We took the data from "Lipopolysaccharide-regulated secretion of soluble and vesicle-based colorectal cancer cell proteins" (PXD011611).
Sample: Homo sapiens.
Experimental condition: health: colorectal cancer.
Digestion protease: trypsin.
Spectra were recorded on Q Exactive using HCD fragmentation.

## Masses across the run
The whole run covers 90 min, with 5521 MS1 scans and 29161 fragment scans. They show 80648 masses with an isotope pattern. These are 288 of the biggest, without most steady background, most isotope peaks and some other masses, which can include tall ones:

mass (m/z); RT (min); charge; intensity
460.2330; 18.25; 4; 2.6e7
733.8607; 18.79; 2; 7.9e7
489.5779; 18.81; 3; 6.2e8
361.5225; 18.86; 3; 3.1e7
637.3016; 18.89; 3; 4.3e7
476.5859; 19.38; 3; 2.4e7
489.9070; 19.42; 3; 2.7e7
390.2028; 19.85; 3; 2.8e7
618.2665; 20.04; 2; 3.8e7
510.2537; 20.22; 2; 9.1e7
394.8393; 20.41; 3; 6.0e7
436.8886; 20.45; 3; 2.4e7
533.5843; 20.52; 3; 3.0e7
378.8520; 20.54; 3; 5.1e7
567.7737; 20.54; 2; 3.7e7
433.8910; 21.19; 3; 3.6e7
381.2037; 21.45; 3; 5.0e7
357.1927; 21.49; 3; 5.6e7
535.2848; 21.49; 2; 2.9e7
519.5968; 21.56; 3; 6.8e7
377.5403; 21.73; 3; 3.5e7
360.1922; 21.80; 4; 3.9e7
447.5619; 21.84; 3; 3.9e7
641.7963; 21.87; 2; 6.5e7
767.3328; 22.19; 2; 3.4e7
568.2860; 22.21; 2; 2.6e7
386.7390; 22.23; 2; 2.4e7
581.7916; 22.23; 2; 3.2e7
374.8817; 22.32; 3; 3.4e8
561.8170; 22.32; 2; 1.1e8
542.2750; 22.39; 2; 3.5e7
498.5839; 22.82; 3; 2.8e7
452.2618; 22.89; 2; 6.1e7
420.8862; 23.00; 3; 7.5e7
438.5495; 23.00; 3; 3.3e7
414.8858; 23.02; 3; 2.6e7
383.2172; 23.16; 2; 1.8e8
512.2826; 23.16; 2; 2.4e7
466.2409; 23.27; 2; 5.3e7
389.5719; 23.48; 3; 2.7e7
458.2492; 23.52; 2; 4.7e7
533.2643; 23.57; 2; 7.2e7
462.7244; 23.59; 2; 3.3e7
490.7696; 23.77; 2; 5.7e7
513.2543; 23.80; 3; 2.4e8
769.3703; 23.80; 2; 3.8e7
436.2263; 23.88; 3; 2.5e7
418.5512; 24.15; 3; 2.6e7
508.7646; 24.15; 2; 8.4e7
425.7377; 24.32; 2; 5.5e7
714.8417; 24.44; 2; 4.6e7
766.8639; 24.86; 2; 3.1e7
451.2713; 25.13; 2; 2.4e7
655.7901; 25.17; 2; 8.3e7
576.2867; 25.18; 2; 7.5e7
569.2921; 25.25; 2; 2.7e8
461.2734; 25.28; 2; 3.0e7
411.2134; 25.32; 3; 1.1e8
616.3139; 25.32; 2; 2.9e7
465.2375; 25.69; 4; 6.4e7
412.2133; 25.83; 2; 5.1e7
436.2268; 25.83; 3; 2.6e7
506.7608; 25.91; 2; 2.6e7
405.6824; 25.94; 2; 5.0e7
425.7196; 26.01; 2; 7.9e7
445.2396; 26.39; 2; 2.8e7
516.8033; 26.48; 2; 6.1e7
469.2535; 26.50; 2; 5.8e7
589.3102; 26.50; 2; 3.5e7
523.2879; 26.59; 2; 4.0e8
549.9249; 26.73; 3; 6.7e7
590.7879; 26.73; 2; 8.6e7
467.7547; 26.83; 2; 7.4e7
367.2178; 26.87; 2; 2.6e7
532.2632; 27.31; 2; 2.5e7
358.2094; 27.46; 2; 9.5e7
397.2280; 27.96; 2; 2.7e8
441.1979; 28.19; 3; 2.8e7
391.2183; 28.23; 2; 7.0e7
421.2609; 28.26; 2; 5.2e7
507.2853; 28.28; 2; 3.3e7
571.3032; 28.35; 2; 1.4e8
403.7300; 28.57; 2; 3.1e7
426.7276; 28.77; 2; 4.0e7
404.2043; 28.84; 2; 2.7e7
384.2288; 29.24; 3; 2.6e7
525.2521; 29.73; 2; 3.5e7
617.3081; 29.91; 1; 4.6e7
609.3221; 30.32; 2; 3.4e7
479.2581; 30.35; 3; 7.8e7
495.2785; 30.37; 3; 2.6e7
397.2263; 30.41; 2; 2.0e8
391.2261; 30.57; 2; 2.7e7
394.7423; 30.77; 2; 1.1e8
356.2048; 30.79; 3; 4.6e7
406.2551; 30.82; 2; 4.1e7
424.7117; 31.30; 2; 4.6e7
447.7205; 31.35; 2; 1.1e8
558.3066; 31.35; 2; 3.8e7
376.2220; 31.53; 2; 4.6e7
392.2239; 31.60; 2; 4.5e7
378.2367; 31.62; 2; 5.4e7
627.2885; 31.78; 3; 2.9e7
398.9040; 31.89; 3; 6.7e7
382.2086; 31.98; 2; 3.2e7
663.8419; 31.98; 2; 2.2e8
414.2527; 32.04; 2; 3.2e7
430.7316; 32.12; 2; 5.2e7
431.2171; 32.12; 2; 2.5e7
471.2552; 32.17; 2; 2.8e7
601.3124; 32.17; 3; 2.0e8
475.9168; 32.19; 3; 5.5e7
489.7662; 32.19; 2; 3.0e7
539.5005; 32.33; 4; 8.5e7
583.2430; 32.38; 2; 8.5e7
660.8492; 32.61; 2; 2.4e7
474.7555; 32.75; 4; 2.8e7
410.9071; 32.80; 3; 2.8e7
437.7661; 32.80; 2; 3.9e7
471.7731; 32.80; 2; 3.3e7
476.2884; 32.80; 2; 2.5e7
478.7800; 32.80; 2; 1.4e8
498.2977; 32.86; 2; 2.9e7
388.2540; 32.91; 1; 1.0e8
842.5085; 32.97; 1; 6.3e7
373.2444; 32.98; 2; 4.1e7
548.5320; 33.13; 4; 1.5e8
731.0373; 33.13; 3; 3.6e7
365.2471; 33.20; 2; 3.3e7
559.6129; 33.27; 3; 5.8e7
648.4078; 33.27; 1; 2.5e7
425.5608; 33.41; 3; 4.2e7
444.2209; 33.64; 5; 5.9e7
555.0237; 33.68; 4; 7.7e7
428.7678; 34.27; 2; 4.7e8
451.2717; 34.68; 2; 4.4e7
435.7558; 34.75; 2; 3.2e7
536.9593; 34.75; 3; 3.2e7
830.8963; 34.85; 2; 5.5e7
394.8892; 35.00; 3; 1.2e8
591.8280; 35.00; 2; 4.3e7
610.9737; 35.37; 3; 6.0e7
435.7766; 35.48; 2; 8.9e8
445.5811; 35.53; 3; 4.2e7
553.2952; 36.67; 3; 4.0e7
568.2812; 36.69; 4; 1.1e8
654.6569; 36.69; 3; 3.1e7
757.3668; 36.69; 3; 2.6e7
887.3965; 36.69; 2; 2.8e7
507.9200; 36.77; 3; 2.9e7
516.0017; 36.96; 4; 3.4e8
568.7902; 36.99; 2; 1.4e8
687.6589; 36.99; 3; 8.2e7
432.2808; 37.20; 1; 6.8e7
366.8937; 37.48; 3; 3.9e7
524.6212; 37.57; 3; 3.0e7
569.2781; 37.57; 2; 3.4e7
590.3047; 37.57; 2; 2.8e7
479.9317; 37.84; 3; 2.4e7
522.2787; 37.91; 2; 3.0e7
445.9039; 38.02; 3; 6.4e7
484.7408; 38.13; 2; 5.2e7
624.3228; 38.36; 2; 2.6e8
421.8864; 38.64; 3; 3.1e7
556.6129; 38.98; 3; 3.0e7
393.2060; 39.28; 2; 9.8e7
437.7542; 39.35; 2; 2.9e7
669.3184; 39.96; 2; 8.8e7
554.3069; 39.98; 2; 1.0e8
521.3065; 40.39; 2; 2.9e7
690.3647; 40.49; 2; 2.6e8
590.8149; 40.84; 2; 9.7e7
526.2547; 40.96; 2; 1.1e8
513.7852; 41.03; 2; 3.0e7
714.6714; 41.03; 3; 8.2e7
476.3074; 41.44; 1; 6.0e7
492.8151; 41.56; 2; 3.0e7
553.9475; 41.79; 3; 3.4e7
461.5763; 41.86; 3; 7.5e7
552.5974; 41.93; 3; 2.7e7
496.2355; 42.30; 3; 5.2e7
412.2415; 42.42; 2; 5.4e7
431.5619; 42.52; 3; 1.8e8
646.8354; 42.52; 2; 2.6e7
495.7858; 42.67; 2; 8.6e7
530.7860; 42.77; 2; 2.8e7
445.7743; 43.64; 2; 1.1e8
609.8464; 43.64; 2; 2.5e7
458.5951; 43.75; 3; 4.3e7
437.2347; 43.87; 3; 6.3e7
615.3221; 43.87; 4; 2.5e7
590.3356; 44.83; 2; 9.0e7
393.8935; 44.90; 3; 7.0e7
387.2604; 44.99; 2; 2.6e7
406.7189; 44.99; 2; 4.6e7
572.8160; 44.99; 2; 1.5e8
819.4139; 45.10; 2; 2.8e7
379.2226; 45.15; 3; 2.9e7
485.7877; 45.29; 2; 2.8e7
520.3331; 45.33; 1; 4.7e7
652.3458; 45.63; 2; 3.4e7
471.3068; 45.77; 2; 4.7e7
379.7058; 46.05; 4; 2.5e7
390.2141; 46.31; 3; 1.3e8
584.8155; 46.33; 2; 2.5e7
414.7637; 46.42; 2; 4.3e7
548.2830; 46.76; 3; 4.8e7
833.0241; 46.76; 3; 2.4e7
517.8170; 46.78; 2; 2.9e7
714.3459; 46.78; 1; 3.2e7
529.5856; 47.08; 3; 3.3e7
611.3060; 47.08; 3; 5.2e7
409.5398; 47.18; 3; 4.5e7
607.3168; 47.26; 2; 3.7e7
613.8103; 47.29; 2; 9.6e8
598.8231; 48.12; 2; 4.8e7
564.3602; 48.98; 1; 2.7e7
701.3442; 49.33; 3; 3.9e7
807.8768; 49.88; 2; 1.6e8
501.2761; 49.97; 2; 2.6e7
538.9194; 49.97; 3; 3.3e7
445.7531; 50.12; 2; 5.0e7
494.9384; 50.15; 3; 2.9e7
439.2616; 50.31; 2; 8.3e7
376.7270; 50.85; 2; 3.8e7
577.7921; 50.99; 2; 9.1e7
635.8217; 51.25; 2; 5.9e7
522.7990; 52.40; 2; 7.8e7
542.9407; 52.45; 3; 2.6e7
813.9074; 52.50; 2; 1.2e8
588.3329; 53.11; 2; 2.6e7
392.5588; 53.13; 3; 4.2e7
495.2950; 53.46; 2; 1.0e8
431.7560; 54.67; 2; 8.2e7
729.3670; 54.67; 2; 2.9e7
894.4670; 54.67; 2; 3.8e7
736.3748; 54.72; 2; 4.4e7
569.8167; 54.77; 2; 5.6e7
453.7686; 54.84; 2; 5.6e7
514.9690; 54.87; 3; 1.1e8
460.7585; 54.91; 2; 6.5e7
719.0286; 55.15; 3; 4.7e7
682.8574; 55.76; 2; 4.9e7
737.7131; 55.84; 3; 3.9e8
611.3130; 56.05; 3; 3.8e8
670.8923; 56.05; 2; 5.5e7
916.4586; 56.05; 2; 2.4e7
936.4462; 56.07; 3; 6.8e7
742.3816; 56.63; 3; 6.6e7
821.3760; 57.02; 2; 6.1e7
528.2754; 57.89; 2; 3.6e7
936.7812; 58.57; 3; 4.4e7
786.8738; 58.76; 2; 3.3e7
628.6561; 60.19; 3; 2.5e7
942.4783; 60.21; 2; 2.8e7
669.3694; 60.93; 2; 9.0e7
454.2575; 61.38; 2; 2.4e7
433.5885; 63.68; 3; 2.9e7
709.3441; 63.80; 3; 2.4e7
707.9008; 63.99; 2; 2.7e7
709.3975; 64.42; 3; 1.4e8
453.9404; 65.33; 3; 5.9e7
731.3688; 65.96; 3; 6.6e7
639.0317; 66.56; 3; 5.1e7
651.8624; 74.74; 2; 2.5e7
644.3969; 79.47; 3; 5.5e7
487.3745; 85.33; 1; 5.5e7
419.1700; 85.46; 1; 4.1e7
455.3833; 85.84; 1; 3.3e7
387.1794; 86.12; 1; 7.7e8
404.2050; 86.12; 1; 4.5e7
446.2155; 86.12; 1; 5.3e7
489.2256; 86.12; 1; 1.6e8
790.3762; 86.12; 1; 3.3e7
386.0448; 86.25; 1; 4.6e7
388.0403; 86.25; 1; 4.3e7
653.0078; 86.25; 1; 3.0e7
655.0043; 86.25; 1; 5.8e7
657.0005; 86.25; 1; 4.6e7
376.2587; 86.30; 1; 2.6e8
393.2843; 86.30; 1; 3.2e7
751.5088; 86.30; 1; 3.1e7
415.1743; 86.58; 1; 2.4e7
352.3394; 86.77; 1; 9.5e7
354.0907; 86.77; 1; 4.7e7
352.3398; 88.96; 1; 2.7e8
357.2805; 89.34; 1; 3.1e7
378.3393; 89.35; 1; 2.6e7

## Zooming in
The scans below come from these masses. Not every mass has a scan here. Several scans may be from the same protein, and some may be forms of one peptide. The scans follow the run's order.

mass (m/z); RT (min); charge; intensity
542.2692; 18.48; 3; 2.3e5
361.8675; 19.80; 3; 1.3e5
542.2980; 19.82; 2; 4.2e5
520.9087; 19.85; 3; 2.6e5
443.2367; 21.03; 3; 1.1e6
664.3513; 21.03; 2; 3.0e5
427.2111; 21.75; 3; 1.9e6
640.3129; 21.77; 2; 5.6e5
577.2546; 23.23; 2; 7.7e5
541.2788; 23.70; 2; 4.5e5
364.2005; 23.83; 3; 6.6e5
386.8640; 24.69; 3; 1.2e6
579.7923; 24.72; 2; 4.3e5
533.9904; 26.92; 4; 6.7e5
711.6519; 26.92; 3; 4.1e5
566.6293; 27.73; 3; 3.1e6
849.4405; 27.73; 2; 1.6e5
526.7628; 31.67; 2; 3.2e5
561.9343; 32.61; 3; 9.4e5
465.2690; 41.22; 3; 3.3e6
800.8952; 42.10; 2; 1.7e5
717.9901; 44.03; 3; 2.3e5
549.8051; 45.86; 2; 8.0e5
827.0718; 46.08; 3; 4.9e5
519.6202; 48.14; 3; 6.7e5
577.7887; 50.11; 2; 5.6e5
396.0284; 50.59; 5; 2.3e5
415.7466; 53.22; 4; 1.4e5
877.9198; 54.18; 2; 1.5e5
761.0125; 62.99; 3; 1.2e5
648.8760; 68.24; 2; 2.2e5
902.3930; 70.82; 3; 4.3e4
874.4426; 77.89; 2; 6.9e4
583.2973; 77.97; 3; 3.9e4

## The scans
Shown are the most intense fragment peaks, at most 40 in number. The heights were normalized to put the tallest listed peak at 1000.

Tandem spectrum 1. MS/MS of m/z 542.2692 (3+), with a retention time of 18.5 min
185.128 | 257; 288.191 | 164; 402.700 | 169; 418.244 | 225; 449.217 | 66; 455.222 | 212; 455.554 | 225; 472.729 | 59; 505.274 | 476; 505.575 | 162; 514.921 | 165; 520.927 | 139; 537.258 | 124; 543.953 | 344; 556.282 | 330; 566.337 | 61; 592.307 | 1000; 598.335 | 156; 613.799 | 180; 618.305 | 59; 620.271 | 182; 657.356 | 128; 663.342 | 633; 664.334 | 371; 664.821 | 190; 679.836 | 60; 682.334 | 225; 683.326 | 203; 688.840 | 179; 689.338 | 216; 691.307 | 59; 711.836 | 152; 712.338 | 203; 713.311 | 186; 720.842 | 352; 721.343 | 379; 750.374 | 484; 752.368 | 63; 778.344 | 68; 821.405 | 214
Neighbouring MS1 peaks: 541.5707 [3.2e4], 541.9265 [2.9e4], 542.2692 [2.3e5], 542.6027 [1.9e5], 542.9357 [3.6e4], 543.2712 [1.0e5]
Assignments: 418.244 [y_4]; 505.274 [y_5]; 821.405 [y_8]; 402.700 [y_8-NH3²⁺]
ID: YPASAQSVTNTSSVGR
ID confidence: 0.60
Other candidates: other - 0.40
From: Isoform 2 of Actin filament-associated protein 1 (AFAP1, Q8N556-2), if the peptide is right

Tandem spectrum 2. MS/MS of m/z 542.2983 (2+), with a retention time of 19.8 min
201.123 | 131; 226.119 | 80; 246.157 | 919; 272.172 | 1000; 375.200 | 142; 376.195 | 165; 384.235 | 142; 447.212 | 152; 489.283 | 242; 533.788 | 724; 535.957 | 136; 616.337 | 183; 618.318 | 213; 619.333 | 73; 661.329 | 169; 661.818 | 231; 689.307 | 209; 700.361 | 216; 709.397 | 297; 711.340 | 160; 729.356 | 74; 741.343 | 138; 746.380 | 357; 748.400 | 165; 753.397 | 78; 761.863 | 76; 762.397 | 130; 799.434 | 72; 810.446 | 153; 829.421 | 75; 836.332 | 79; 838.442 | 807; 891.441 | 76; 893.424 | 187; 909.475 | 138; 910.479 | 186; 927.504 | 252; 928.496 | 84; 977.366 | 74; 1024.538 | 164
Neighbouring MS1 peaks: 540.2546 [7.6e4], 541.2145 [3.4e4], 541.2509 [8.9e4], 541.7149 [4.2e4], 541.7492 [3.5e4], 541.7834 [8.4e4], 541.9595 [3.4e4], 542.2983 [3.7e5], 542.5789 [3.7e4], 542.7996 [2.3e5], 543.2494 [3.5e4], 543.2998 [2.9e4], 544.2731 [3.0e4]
Assignments: 246.157 [y_2]; 375.200 [y_3]; 700.361 [y_6]; 799.434 [y_7]; 927.504 [y_8]; 384.235 [b_3]; 709.397 [b_6]; 838.442 [b_7]; 909.475 [b_8]; 810.446 [a_7]; 533.788 [parent-NH3²⁺]
ID: RQVPVEEAR
ID confidence: 0.99
Other candidates: none
From: Ras-related protein Ral-B (RALB, P11234)

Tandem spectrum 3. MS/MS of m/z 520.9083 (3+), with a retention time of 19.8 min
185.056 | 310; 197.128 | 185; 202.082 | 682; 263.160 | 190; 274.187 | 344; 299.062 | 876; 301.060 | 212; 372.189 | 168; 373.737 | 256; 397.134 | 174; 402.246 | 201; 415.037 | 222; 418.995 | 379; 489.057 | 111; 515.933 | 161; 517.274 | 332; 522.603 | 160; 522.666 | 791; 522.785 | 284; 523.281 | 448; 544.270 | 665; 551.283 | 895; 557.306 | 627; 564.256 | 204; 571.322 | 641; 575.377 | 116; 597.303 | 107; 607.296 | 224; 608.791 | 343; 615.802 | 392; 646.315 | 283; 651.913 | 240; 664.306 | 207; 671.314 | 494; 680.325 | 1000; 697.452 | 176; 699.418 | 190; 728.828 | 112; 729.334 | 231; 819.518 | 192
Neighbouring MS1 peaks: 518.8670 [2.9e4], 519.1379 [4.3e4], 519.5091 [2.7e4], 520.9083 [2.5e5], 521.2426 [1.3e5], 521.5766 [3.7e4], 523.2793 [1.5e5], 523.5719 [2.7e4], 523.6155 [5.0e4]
Assignments: 274.187 [y_2]; 571.322 [y_5]; 699.418 [y_6]; 551.283 [y_10²⁺]; 615.802 [y_11²⁺]; 680.325 [y_12²⁺]; 202.082 [b_2]; 607.296 [y_11-NH3²⁺]; 671.314 [y_12-H2O²⁺]; 728.828 [y_13-NH3²⁺]; 185.056 [b_2-NH3]
ID: SNEEGSEEKGPE(me)VR
ID confidence: 0.30
Other candidates: other - 0.70
From: 14-3-3 protein sigma (SFN, P31947), if the peptide is right

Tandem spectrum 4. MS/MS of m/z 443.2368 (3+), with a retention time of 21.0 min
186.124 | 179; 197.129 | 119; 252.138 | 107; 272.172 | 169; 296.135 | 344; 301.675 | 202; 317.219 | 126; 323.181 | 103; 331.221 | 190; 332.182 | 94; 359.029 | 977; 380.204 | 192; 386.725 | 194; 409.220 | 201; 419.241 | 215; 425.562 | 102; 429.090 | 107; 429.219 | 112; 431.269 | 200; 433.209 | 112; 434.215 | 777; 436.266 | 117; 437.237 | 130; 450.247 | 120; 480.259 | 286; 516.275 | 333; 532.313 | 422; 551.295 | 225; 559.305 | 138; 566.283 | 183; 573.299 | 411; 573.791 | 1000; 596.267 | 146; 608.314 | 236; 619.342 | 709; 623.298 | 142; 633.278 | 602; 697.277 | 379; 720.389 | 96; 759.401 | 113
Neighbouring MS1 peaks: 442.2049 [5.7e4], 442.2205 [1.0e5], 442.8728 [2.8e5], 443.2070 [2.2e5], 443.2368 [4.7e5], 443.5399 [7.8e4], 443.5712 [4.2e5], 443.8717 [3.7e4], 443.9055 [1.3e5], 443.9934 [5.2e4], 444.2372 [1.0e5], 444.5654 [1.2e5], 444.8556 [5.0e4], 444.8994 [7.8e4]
Assignments: 317.219 [y_3]; 431.269 [y_4]; 532.313 [y_5]; 619.342 [y_6]; 720.389 [y_7]; 296.135 [b_3]; 409.220 [b_4]; 480.259 [b_5]; 551.295 [b_6]; 608.314 [b_7]; 759.401 [y_8-H2O]; 380.204 [y_8-H2O²⁺]; 437.237 [parent-H2O³⁺]
ID: TGHIAAGTSTNGIK
ID confidence: 0.99
Other candidates: none
From: N(4)-(beta-N-acetylglucosaminyl)-L-asparaginase (AGA, P20933)

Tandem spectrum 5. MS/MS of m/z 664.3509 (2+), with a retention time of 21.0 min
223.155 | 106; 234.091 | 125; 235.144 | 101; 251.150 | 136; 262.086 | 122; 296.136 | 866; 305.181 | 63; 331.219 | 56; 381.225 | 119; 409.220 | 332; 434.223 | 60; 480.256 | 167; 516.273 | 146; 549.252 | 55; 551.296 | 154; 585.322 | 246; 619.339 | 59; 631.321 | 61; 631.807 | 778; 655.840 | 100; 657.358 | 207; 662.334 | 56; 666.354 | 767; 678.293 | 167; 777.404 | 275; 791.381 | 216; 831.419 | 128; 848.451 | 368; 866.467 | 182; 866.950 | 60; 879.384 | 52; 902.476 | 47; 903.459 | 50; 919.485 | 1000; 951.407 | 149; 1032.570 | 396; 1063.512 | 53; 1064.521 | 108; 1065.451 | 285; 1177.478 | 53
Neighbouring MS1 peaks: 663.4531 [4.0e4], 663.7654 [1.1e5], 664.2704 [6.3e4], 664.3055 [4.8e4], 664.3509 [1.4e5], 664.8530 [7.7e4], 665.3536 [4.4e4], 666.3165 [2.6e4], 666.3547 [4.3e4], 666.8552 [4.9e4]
Same neutral mass as scan 4, at another charge and at about the same time. Shared peaks include that scan's b_3, b_4, b_5, b_6 and y_6.
Assignments: 619.339 [y_6]; 777.404 [y_8]; 848.451 [y_9]; 919.485 [y_10]; 1032.570 [y_11]; 585.322 [y_12²⁺]; 296.136 [b_3]; 409.220 [b_4]; 480.256 [b_5]; 551.296 [b_6]; 831.419 [y_9-NH3]; 381.225 [a_4]; 655.840 [parent-NH3²⁺]; 223.155 [HI-CO internal]; 251.150 [HI internal]
ID: TGHIAAGTSTNGIK
ID confidence: 0.90
Other candidates: none
From: N(4)-(beta-N-acetylglucosaminyl)-L-asparaginase (AGA, P20933)
Likely interfering peptide: C(cam)TNC(cam)LEDESAK [z=2] - 262.086 [b_2]; 305.181 [y_3]; 434.223 [y_4]; 549.252 [y_5]; 678.293 [y_6]; 791.381 [y_7]; 951.407 [y_8]; 1065.451 [y_9]

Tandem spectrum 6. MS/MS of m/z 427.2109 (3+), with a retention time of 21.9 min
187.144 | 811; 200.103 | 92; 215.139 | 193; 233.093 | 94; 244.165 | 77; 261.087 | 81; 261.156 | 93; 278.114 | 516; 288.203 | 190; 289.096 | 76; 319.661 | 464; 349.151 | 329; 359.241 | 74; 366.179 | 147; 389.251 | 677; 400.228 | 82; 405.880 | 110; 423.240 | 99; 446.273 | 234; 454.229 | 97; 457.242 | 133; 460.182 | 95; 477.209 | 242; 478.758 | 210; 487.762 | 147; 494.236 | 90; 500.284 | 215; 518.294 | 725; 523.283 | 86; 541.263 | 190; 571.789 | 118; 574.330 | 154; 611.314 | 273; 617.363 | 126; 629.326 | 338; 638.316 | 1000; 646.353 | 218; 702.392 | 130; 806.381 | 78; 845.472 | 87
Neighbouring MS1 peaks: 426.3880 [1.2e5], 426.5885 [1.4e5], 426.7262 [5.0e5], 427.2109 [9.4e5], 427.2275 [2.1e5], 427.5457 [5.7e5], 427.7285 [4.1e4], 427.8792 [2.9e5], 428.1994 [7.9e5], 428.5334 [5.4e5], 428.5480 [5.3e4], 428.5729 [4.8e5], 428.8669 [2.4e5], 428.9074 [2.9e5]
Assignments: 261.156 [y_2]; 617.363 [y_5]; 845.472 [y_7]; 423.240 [y_7²⁺]; 487.762 [y_8²⁺]; 523.283 [y_9²⁺]; 478.758 [y_8-H2O²⁺]; 278.114 [a_3]; 405.880 [parent-CH4SO³⁺]
ID: M(ox)SAEDIEKVNK
ID confidence: 0.90
Other candidates: none
From: Malignant T-cell-amplified sequence 1 (MCTS1, Q9ULC4) (or a close relative)

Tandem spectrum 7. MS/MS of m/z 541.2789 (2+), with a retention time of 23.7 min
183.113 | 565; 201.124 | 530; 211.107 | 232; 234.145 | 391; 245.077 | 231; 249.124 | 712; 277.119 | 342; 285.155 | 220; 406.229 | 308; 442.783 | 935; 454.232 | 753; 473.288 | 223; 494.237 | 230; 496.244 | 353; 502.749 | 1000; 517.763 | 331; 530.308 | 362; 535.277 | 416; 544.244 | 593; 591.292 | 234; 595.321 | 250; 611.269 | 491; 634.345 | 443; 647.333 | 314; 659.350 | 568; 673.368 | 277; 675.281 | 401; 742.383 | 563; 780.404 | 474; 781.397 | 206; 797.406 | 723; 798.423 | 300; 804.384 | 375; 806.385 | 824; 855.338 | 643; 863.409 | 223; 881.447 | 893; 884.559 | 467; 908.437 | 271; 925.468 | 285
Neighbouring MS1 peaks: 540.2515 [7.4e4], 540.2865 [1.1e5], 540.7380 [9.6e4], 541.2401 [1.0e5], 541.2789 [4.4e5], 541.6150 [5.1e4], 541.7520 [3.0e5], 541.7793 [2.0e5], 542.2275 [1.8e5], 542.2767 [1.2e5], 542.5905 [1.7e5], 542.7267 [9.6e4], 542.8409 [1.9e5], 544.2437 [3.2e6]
Assignments: 406.229 [y_4]; 535.277 [y_5]; 634.345 [y_6]; 797.406 [y_7]; 925.468 [y_8]; 285.155 [b_3]; 201.124 [y_2-NH3]; 908.437 [y_8-NH3]; 454.232 [y_8-H2O²⁺]
ID: GVQYVETSAK
ID confidence: 0.99
Other candidates: none
From: Ras-related protein Ral-B (RALB, P11234)

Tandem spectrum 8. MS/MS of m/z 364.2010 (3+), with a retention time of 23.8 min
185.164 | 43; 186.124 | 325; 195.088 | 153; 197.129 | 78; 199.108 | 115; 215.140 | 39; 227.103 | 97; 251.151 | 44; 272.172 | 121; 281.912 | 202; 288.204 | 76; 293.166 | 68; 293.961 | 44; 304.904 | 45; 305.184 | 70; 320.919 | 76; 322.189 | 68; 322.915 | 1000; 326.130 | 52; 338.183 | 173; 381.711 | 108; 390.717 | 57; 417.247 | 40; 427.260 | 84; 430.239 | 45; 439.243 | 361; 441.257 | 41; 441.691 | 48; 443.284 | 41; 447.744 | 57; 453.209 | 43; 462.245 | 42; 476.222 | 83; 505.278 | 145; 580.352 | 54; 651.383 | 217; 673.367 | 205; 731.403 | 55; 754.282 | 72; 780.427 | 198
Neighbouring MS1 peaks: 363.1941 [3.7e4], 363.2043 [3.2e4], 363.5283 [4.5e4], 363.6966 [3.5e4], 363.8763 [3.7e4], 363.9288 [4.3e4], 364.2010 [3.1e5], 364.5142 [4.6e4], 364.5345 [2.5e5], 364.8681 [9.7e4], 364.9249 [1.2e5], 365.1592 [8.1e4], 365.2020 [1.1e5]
Assignments: 305.184 [y_3]; 580.352 [y_5]; 651.383 [y_6]; 780.427 [y_7]; 390.717 [y_7²⁺]; 439.243 [y_8²⁺]; 293.166 [y_8³⁺]; 381.711 [y_7-H2O²⁺]; 430.239 [y_8-H2O²⁺]; 186.124 [a_2]
ID: NVPEAFKGTK
ID confidence: 0.99
Other candidates: none
From: WW domain-binding protein 2 (WBP2, Q969T9)

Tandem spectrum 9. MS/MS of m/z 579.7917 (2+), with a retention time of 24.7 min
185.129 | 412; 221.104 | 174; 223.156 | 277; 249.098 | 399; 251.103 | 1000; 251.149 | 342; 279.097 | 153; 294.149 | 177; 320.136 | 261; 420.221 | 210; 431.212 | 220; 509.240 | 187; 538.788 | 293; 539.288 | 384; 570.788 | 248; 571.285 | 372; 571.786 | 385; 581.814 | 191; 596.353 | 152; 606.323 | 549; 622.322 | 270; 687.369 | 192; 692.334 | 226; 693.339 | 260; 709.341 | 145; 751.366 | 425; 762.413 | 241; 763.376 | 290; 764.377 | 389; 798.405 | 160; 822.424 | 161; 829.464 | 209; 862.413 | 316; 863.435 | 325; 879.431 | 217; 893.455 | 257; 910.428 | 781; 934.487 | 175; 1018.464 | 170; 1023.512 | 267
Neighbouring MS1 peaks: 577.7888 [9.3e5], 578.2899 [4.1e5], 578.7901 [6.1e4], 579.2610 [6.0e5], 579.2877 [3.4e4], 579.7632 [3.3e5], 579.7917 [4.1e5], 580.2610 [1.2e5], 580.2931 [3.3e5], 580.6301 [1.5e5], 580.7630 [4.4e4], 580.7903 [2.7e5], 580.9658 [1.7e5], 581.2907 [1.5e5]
Assignments: 294.149 [y_2]; 822.424 [y_7]; 893.455 [y_8]; 709.341 [b_6]; 829.464 [y_8-CH4SO]; 249.098 [b_2-NH3]; 320.136 [b_3-NH3]; 570.788 [parent-H2O²⁺]; 571.285 [parent-NH3²⁺]; 571.786 [parent-NH3²⁺+i]
ID: QHALC(cam)VGVM(ox)K
ID confidence: 0.90
Other candidates: none
From: Malignant T-cell-amplified sequence 1 (MCTS1, Q9ULC4) (or a close relative)

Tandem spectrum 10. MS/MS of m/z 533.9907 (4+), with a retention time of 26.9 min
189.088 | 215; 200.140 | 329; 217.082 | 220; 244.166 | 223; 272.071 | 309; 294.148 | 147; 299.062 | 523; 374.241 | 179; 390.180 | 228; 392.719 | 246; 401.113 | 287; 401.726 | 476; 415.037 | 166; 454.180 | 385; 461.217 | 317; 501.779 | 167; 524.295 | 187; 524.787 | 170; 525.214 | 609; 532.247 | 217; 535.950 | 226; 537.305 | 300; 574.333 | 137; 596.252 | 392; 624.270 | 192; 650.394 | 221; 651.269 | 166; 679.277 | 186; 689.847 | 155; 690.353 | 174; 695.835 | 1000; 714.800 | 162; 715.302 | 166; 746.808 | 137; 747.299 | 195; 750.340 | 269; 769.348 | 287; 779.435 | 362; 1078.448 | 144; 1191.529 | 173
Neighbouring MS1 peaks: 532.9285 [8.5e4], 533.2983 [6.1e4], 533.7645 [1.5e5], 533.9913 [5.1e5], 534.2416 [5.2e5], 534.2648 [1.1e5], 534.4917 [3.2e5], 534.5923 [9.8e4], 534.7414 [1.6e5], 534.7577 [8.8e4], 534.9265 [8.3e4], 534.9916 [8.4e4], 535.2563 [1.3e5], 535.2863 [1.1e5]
Assignments: 294.148 [y_2]; 454.180 [y_3]; 525.214 [y_4]; 596.252 [y_5]; 746.808 [y_12²⁺]; 200.140 [b_2]; 695.835 [b_12²⁺]; 769.348 [b_13²⁺]; 390.180 [y_3-CH4SO]; 461.217 [y_4-CH4SO]; 714.800 [y_12-CH4SO²⁺]; 715.302 [y_12-CH4SO²⁺+i]
ID: AKLAEQAERYDDM(ox)AAC(cam)M(ox)K
ID confidence: 0.90
Other candidates: none
From: 14-3-3 protein zeta/delta (YWHAZ, P63104)

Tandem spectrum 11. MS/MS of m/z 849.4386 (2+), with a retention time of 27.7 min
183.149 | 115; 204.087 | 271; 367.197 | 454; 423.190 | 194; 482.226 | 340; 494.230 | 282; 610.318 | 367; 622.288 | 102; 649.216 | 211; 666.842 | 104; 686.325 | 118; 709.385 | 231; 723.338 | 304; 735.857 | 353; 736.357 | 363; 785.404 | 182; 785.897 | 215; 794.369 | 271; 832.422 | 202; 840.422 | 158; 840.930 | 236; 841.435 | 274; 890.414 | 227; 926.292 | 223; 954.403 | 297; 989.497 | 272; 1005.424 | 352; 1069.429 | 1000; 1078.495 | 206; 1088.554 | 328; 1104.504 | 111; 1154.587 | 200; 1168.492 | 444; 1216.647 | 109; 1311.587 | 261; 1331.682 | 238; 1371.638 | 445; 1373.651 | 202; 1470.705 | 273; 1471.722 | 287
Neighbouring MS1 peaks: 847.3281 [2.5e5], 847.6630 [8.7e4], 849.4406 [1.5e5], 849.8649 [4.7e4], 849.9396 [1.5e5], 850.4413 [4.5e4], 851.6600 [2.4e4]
Assignments: 367.197 [y_3]; 482.226 [y_4]; 610.318 [y_5]; 709.385 [y_6]; 1154.587 [y_10]; 1371.638 [y_12]; 686.325 [y_12²⁺]; 1470.705 [y_13]; 735.857 [y_13²⁺]; 785.404 [y_14²⁺]; 890.414 [b_8]; 989.497 [b_9]; 1088.554 [b_10]; 1216.647 [b_11]; 1331.682 [b_12]; 840.422 [parent-H2O²⁺]; 840.930 [parent-NH3²⁺]; 736.357 [y_13²⁺+i]; 841.435 [parent-NH3²⁺+i]
ID: KVVGC(cam)SC(cam)VVVKDYGK
ID confidence: 0.99
Other candidates: none
From: Small ribosomal subunit protein eS12 (RPS12, P25398)

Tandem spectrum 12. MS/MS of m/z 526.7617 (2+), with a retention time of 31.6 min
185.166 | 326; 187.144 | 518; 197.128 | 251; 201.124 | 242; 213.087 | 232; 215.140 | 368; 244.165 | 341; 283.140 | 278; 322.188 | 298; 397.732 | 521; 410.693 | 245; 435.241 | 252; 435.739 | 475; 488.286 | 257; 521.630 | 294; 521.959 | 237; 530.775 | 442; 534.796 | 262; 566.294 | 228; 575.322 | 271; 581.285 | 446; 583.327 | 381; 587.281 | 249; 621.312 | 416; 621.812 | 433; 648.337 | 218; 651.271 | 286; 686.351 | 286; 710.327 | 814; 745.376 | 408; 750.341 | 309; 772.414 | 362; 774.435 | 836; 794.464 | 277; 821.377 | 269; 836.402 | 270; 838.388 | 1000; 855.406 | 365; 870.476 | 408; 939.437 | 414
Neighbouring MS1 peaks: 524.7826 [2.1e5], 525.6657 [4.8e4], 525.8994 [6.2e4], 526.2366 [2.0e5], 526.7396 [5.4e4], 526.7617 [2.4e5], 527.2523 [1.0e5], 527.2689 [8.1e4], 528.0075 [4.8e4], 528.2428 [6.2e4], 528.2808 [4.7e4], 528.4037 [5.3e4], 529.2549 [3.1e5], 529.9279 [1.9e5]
Assignments: 322.188 [y_2]; 581.285 [y_4]; 710.327 [y_5]; 838.388 [y_6]; 939.437 [y_7]; 215.140 [b_2]; 410.693 [y_6-H2O²⁺]; 197.128 [b_2-H2O]; 187.144 [a_2]
ID: LTQEC(cam)VFR
ID confidence: 0.99
Other candidates: none
From: Fibroblast growth factor 9 (FGF9, P31371)

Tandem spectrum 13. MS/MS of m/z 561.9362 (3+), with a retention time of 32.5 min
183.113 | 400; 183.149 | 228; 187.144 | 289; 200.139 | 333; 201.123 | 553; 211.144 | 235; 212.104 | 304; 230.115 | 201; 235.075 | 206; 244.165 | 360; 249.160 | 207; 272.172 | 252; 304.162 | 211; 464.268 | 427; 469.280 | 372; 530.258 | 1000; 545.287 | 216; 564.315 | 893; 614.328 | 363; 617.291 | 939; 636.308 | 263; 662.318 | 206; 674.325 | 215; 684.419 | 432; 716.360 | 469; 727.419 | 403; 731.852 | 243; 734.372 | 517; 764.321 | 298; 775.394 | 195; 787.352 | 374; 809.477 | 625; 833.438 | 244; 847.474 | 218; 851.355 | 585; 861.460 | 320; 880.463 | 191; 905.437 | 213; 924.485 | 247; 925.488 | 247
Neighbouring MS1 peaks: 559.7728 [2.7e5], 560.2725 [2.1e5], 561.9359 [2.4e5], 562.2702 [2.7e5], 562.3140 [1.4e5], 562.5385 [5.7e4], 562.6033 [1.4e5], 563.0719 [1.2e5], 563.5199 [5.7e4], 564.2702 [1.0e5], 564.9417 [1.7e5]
Assignments: 304.162 [y_2]; 530.258 [y_4]; 617.291 [y_5]; 764.321 [y_6]; 851.355 [y_7]; 734.372 [b_6]; 833.438 [b_7]; 716.360 [b_6-H2O]
ID: KFLEESVSM(ox)SPEER
ID confidence: 0.90
Other candidates: none
From: Ubiquitin carboxyl-terminal hydrolase isozyme L3 (UCHL3, P15374)

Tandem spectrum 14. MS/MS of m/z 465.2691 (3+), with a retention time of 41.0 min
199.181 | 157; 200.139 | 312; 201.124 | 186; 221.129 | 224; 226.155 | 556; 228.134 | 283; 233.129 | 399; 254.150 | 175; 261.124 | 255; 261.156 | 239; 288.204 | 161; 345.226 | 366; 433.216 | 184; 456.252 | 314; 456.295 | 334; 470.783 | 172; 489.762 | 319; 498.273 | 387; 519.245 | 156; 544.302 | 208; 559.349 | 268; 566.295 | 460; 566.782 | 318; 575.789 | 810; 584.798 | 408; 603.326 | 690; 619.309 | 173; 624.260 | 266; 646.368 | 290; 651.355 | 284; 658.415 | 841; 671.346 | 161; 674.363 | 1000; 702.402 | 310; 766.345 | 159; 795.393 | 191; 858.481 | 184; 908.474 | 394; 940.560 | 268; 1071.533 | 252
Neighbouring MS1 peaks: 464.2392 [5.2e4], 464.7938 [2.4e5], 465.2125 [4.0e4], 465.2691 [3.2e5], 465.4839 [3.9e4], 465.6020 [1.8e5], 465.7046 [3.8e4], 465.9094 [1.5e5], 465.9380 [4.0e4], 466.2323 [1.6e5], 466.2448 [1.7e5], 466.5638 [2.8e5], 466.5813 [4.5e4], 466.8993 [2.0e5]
Assignments: 288.204 [y_2]; 345.226 [y_3]; 858.481 [y_8]; 498.273 [y_9²⁺]; 489.762 [y_9-NH3²⁺]
ID: TALIHDGLAR(cit)GIR
ID confidence: 0.30
Other candidates: other - 0.70
From: Small ribosomal subunit protein eS12 (RPS12, P25398), if the peptide is right

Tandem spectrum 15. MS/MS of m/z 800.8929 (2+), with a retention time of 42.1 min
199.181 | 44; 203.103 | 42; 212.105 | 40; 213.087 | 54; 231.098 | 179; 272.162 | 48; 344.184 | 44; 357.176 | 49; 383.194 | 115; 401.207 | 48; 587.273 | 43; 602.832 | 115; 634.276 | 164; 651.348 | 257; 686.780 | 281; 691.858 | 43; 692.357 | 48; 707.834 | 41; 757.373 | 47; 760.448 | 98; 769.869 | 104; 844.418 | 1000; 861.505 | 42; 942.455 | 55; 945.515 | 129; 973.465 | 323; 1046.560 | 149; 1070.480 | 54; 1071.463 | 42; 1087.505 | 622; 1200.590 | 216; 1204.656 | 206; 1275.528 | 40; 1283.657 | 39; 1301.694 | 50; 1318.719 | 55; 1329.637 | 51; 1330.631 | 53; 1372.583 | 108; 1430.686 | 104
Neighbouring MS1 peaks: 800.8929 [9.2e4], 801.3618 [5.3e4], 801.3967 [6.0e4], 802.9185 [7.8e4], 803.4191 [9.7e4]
Assignments: 634.276 [y_5]; 844.418 [y_7]; 973.465 [y_8]; 1087.505 [y_9]; 1200.590 [y_10]; 1329.637 [y_11]; 1430.686 [y_12]; 272.162 [b_3]; 401.207 [b_4]; 757.373 [b_7]; 1070.480 [y_9-NH3]; 383.194 [b_4-H2O]; 203.103 [TE-CO internal]; 213.087 [TE-H2O internal]; 231.098 [TE internal]; 344.184 [TEL internal]; 357.176 [ELN internal]; 1330.631 [y_11+i]
ID: AVTELNEPLSNE(me)DR
ID confidence: 0.75
Other candidates: AVTELNEPLSNED(me)R - 0.10; other - 0.15
Positional isomers that this scan does not fully resolve.
From: 14-3-3 protein eta (YWHAH, Q04917)

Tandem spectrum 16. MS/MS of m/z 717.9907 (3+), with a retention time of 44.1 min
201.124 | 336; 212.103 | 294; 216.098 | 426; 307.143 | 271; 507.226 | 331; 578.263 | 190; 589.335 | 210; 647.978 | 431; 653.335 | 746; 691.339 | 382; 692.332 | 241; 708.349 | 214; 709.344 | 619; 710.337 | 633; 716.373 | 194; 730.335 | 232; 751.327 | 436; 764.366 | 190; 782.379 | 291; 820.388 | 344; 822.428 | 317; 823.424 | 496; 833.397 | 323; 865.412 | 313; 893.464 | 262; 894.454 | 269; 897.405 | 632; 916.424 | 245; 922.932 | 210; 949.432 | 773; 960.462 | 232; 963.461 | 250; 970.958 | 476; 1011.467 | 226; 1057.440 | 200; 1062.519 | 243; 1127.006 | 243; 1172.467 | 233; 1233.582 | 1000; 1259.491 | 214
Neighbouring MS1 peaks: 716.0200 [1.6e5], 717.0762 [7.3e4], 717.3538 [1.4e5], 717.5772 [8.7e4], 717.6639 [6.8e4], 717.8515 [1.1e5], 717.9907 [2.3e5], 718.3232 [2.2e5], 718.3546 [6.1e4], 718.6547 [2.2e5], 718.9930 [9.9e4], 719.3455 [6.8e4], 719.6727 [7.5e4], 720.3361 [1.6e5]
Assignments: 653.335 [y_5]; 782.379 [y_6]; 897.405 [y_7]; 1057.440 [y_8]; 1172.467 [y_9]; 1259.491 [y_10]; 709.344 [b_6]; 822.428 [b_7]; 893.464 [b_8]; 589.335 [y_5-CH4SO]; 764.366 [y_6-H2O]; 691.339 [b_6-H2O]; 692.332 [b_6-NH3]; 963.461 [b_9-NH3]; 507.226 [PM(ox)YV internal]
ID: QAHLC(cam)VLASN(deam)C(cam)DEPM(ox)YVK
ID confidence: 0.85
Other candidates: other - 0.15
From: Small ribosomal subunit protein eS12 (RPS12, P25398)

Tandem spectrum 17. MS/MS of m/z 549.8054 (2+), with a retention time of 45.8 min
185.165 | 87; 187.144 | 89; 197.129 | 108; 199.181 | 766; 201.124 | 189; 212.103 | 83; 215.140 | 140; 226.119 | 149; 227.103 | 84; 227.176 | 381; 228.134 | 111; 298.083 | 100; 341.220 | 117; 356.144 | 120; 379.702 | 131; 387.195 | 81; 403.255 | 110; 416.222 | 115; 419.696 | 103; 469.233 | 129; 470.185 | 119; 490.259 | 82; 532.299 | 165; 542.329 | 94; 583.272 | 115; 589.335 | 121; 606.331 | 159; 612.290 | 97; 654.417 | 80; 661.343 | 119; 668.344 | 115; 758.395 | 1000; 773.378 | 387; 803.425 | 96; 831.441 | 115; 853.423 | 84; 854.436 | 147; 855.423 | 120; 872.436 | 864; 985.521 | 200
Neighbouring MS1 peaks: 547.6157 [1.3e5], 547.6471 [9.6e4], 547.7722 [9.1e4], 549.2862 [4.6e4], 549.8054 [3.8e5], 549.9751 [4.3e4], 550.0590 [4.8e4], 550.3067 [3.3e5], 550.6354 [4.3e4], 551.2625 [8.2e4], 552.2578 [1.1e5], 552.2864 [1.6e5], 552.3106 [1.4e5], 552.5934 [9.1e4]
Assignments: 403.255 [y_3]; 532.299 [y_4]; 661.343 [y_5]; 758.395 [y_6]; 379.702 [y_6²⁺]; 872.436 [y_7]; 985.521 [y_8]; 227.176 [b_2]; 341.220 [b_3]; 854.436 [y_7-H2O]; 199.181 [a_2]; 212.103 [NP internal]; 227.103 [PE internal]; 228.134 [LN internal]; 356.144 [PEE internal]; 469.233 [PEEI internal]; 612.290 [PEEIE(me) internal]
ID: ILNPEEIE(me)K
ID confidence: 0.80
Other candidates: other - 0.20
From: Proteasome subunit alpha type-7 (PSMA7, O14818), if the peptide is right

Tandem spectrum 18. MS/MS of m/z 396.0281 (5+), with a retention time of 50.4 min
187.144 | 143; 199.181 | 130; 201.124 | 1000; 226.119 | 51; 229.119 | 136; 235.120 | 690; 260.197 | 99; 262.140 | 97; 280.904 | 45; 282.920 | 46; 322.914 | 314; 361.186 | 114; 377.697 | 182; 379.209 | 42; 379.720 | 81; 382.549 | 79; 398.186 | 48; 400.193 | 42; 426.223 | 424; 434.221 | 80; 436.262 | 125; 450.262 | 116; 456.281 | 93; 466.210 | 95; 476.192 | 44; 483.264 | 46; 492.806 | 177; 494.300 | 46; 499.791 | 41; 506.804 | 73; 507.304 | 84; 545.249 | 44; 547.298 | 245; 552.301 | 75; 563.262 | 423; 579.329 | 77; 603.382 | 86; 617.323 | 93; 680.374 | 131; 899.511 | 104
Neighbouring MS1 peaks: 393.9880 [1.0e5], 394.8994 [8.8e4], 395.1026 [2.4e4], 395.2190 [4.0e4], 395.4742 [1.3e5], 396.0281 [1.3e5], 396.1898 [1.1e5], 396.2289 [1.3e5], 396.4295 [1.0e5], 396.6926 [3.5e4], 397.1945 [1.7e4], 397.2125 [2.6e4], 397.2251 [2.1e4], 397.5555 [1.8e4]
Assignments: 262.140 [y_2]; 617.323 [y_5]; 377.697 [y_6²⁺]; 426.223 [y_7²⁺]; 899.511 [b_7]; 450.262 [b_7²⁺]; 506.804 [b_8²⁺]; 199.181 [a_2]; 507.304 [b_8²⁺+i]
ID: LLHKYPFILPHQQVDK
ID confidence: 0.90
Other candidates: none
From: Malignant T-cell-amplified sequence 1 (MCTS1, Q9ULC4) (or a close relative)

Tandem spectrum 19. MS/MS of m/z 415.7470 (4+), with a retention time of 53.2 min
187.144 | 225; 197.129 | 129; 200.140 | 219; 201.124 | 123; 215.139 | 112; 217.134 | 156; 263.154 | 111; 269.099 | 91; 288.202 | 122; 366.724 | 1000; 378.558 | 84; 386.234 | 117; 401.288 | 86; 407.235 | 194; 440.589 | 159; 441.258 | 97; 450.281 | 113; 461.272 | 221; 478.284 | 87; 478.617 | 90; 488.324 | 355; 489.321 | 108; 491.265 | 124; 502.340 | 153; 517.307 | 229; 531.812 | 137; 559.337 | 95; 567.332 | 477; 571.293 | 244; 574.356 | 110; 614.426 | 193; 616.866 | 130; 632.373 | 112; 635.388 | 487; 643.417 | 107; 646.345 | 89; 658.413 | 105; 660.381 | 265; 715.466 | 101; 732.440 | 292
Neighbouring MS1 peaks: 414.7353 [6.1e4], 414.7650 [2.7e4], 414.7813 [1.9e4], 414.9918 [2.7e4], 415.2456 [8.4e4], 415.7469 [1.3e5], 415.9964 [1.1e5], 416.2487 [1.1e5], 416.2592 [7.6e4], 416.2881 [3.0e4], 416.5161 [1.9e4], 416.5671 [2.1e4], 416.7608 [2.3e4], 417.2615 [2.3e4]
Assignments: 386.234 [y_7²⁺]; 450.281 [y_8²⁺]; 531.812 [y_9²⁺]; 567.332 [y_10²⁺]; 378.558 [y_10³⁺]; 616.866 [y_11²⁺]; 660.381 [y_12²⁺]; 440.589 [y_12³⁺]; 478.284 [y_13³⁺]; 200.140 [a_2]; 478.617 [y_13³⁺+i]
ID: NLLSVAYKNVVGARR
ID confidence: 0.99
Other candidates: none
From: 14-3-3 protein zeta/delta (YWHAZ, P63104) (or a close relative)

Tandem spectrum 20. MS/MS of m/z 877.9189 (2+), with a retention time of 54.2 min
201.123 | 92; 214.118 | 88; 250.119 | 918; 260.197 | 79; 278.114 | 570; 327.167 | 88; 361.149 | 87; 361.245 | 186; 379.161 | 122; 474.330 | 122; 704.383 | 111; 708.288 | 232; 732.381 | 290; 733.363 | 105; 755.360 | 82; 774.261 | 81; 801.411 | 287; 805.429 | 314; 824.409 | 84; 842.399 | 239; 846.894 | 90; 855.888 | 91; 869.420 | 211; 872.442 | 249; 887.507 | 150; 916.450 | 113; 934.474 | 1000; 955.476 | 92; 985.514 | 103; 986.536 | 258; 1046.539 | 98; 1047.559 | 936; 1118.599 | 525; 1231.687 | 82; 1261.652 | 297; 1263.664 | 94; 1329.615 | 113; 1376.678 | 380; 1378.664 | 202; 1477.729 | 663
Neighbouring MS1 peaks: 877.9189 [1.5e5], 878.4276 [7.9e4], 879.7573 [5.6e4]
Assignments: 260.197 [y_2]; 361.245 [y_3]; 474.330 [y_4]; 704.383 [y_6]; 805.429 [y_7]; 934.474 [y_8]; 1047.559 [y_9]; 1118.599 [y_10]; 1261.652 [y_11]; 1376.678 [y_12]; 1477.729 [y_13]; 278.114 [b_2]; 379.161 [b_3]; 708.288 [b_6]; 361.149 [b_3-H2O]; 250.119 [a_2]
ID: NYTDE(me)AIETDDLTIK
ID confidence: 0.90
Other candidates: none
From: Proteasome subunit alpha type-7 (PSMA7, O14818)

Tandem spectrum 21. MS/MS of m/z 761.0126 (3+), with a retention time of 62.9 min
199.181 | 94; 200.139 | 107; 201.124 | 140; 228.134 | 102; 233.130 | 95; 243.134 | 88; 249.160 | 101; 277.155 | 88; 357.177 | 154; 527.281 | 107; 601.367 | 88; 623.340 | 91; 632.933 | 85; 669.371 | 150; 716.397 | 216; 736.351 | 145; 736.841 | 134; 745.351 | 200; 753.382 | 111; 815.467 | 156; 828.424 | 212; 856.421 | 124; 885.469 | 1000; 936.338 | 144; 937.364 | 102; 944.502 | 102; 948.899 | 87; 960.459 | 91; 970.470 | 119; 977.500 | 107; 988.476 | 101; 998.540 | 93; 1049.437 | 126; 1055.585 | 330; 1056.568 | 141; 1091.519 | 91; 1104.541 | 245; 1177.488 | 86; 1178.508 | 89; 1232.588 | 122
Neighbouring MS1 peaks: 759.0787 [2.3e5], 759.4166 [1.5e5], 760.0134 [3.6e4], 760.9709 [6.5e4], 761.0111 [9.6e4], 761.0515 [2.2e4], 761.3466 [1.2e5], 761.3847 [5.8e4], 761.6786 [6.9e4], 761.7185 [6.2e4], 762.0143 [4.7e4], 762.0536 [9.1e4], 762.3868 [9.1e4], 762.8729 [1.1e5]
Assignments: 601.367 [y_5]; 716.397 [y_6]; 815.467 [y_7]; 944.502 [y_8]; 1104.541 [y_9]; 1232.588 [y_10]; 936.338 [b_8]; 1049.437 [b_9]; 1177.488 [b_10]; 357.177 [DIQ internal]
ID: SNDRNSM(ox)DIQC(cam)EVDALLER
ID confidence: 0.90
Other candidates: none
From: Kinesin-like protein KIF23 (KIF23, Q02241)

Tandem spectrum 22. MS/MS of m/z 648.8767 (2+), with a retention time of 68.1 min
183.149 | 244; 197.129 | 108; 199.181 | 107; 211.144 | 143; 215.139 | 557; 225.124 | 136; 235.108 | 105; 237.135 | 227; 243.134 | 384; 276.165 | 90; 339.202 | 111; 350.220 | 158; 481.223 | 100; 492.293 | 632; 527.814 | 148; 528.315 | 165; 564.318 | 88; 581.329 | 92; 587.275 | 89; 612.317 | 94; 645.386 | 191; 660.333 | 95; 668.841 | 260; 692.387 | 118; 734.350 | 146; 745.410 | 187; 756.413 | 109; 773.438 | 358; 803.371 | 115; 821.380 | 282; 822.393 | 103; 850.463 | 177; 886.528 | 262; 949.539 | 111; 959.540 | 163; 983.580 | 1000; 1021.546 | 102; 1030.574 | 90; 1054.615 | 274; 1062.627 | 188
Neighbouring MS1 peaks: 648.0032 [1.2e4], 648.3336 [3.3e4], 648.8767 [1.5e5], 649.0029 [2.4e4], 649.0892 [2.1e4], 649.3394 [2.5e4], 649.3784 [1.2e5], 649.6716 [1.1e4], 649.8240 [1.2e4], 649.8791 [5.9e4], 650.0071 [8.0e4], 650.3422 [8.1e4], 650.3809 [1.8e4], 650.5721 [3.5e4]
Assignments: 645.386 [y_5]; 773.438 [y_6]; 886.528 [y_7]; 983.580 [y_8]; 492.293 [y_8²⁺]; 1054.615 [y_9]; 527.814 [y_9²⁺]; 243.134 [b_2]; 756.413 [y_6-NH3]; 225.124 [b_2-H2O]; 215.139 [a_2]; 183.149 [PL-CO internal]; 211.144 [PL internal]; 339.202 [PLQ internal]; 528.315 [y_9²⁺+i]
ID: ELAPLQE(me)LIEK
ID confidence: 0.45
Other candidates: ELAPLQELIE(me)K - 0.45; other - 0.10
Positional isomers that this scan does not fully resolve.
From: MOB kinase activator 1A (MOB1A, Q9H8S9) (or a close relative)

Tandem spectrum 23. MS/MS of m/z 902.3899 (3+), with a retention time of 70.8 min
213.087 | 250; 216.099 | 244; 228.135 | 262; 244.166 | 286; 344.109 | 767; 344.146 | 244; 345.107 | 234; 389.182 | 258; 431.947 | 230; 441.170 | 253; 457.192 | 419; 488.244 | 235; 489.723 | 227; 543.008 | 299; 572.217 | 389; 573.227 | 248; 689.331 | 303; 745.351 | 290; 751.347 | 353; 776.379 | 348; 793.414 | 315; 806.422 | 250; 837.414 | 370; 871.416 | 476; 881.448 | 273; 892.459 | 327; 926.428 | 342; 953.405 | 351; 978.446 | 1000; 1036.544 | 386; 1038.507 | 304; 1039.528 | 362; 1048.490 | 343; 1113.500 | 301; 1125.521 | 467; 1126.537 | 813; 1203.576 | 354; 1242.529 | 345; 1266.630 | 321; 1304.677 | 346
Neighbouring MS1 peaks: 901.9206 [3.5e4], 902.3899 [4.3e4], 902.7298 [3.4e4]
Assignments: nothing assigned
ID: no confident match

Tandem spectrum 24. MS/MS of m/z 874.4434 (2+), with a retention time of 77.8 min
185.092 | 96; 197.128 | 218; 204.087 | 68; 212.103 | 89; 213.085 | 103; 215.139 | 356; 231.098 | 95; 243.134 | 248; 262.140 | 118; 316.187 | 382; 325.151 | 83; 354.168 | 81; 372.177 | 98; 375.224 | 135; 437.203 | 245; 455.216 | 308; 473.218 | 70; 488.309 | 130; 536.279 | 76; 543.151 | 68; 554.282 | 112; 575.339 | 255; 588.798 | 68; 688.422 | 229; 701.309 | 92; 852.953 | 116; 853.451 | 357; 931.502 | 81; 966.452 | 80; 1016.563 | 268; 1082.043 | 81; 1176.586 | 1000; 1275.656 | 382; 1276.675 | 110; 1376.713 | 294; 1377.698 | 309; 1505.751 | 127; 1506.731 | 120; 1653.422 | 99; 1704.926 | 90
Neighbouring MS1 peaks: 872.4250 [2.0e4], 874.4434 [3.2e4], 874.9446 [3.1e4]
Assignments: 262.140 [y_2]; 375.224 [y_3]; 488.309 [y_4]; 575.339 [y_5]; 688.422 [y_6]; 1016.563 [y_9]; 1176.586 [y_10]; 588.798 [y_10²⁺]; 1275.656 [y_11]; 1376.713 [y_12]; 1505.751 [y_13]; 243.134 [b_2]; 372.177 [b_3]; 354.168 [b_3-H2O]; 455.216 [b_4-H2O]; 554.282 [b_5-H2O]; 215.139 [a_2]; 213.085 [ET-H2O internal]; 231.098 [ET internal]
ID: ELETVC(cam)NDVLSLLDK
ID confidence: 0.99
Other candidates: none
From: 14-3-3 protein eta (YWHAH, Q04917)

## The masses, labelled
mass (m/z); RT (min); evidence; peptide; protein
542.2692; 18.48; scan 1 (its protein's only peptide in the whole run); YPASAQSVTNTSSVGR (uncertain); AFAP1, if the peptide is right (rests on one peptide)
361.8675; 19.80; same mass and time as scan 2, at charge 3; RQVPVEEAR; RALB
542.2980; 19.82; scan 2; RQVPVEEAR; RALB
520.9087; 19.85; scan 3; SNEEGSEEKGPE(me)VR (only a guess); SFN, if the peptide is right
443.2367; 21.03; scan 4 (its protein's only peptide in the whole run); TGHIAAGTSTNGIK; AGA (rests on one peptide)
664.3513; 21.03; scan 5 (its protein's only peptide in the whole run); TGHIAAGTSTNGIK; AGA (rests on one peptide)
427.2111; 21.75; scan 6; M(ox)SAEDIEKVNK; MCTS1 (or a close relative)
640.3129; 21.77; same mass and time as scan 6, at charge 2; M(ox)SAEDIEKVNK; MCTS1 (or a close relative)
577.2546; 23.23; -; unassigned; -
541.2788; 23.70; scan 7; GVQYVETSAK; RALB
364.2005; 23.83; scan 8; NVPEAFKGTK; WBP2
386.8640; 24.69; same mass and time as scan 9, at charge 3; QHALC(cam)VGVM(ox)K; MCTS1 (or a close relative)
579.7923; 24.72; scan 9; QHALC(cam)VGVM(ox)K; MCTS1 (or a close relative)
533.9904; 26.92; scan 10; AKLAEQAERYDDM(ox)AAC(cam)M(ox)K; YWHAZ
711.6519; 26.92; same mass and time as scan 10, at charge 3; AKLAEQAERYDDM(ox)AAC(cam)M(ox)K; YWHAZ
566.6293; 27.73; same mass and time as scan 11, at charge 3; KVVGC(cam)SC(cam)VVVKDYGK; RPS12
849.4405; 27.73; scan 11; KVVGC(cam)SC(cam)VVVKDYGK; RPS12
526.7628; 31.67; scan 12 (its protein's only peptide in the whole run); LTQEC(cam)VFR; FGF9 (rests on one peptide)
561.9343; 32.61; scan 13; KFLEESVSM(ox)SPEER; UCHL3
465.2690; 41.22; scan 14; TALIHDGLAR(cit)GIR (only a guess); RPS12, if the peptide is right
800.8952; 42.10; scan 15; AVTELNEPLSNE(me)DR (site uncertain); YWHAH
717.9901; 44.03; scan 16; QAHLC(cam)VLASN(deam)C(cam)DEPM(ox)YVK; RPS12
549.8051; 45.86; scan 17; ILNPEEIE(me)K (uncertain); PSMA7, if the peptide is right
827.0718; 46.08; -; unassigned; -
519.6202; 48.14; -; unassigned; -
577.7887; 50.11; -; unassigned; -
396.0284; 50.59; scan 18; LLHKYPFILPHQQVDK; MCTS1 (or a close relative)
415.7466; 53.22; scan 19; NLLSVAYKNVVGARR; YWHAZ (or a close relative)
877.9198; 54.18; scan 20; NYTDE(me)AIETDDLTIK; PSMA7
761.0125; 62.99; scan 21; SNDRNSM(ox)DIQC(cam)EVDALLER; KIF23
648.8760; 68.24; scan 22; ELAPLQE(me)LIEK (site uncertain); MOB1A (or a close relative)
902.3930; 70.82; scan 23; unassigned; -
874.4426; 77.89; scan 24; ELETVC(cam)NDVLSLLDK; YWHAH
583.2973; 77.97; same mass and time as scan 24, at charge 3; ELETVC(cam)NDVLSLLDK; YWHAH

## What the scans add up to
- Scans 2 and 7: 2 peptides of Ras-related protein Ral-B (RALB, P11234). These scans cover residues 136-144 and 151-160 of its 206 residues.
- Scans 6, 9 and 18: 3 peptides of Malignant T-cell-amplified sequence 1 (MCTS1, Q9ULC4). These scans cover residues 84-99 and 140-160 of its 181 residues. Each could also come from a close relative.
- Scans 10 and 19: 2 peptides of 14-3-3 protein zeta/delta (YWHAZ, P63104). These scans cover residues 10-27 and 42-56 of its 245 residues. 1 of the peptides could also come from a close relative.
- Scans 11 and 16: 2 peptides of Small ribosomal subunit protein eS12 (RPS12, P25398). These scans cover residues 46-63 and 102-116 of its 132 residues. Scan 14 may belong here too.
- Scans 15 and 24: 2 peptides of 14-3-3 protein eta (YWHAH, Q04917). These scans cover residues 29-42 and 92-106 of its 246 residues.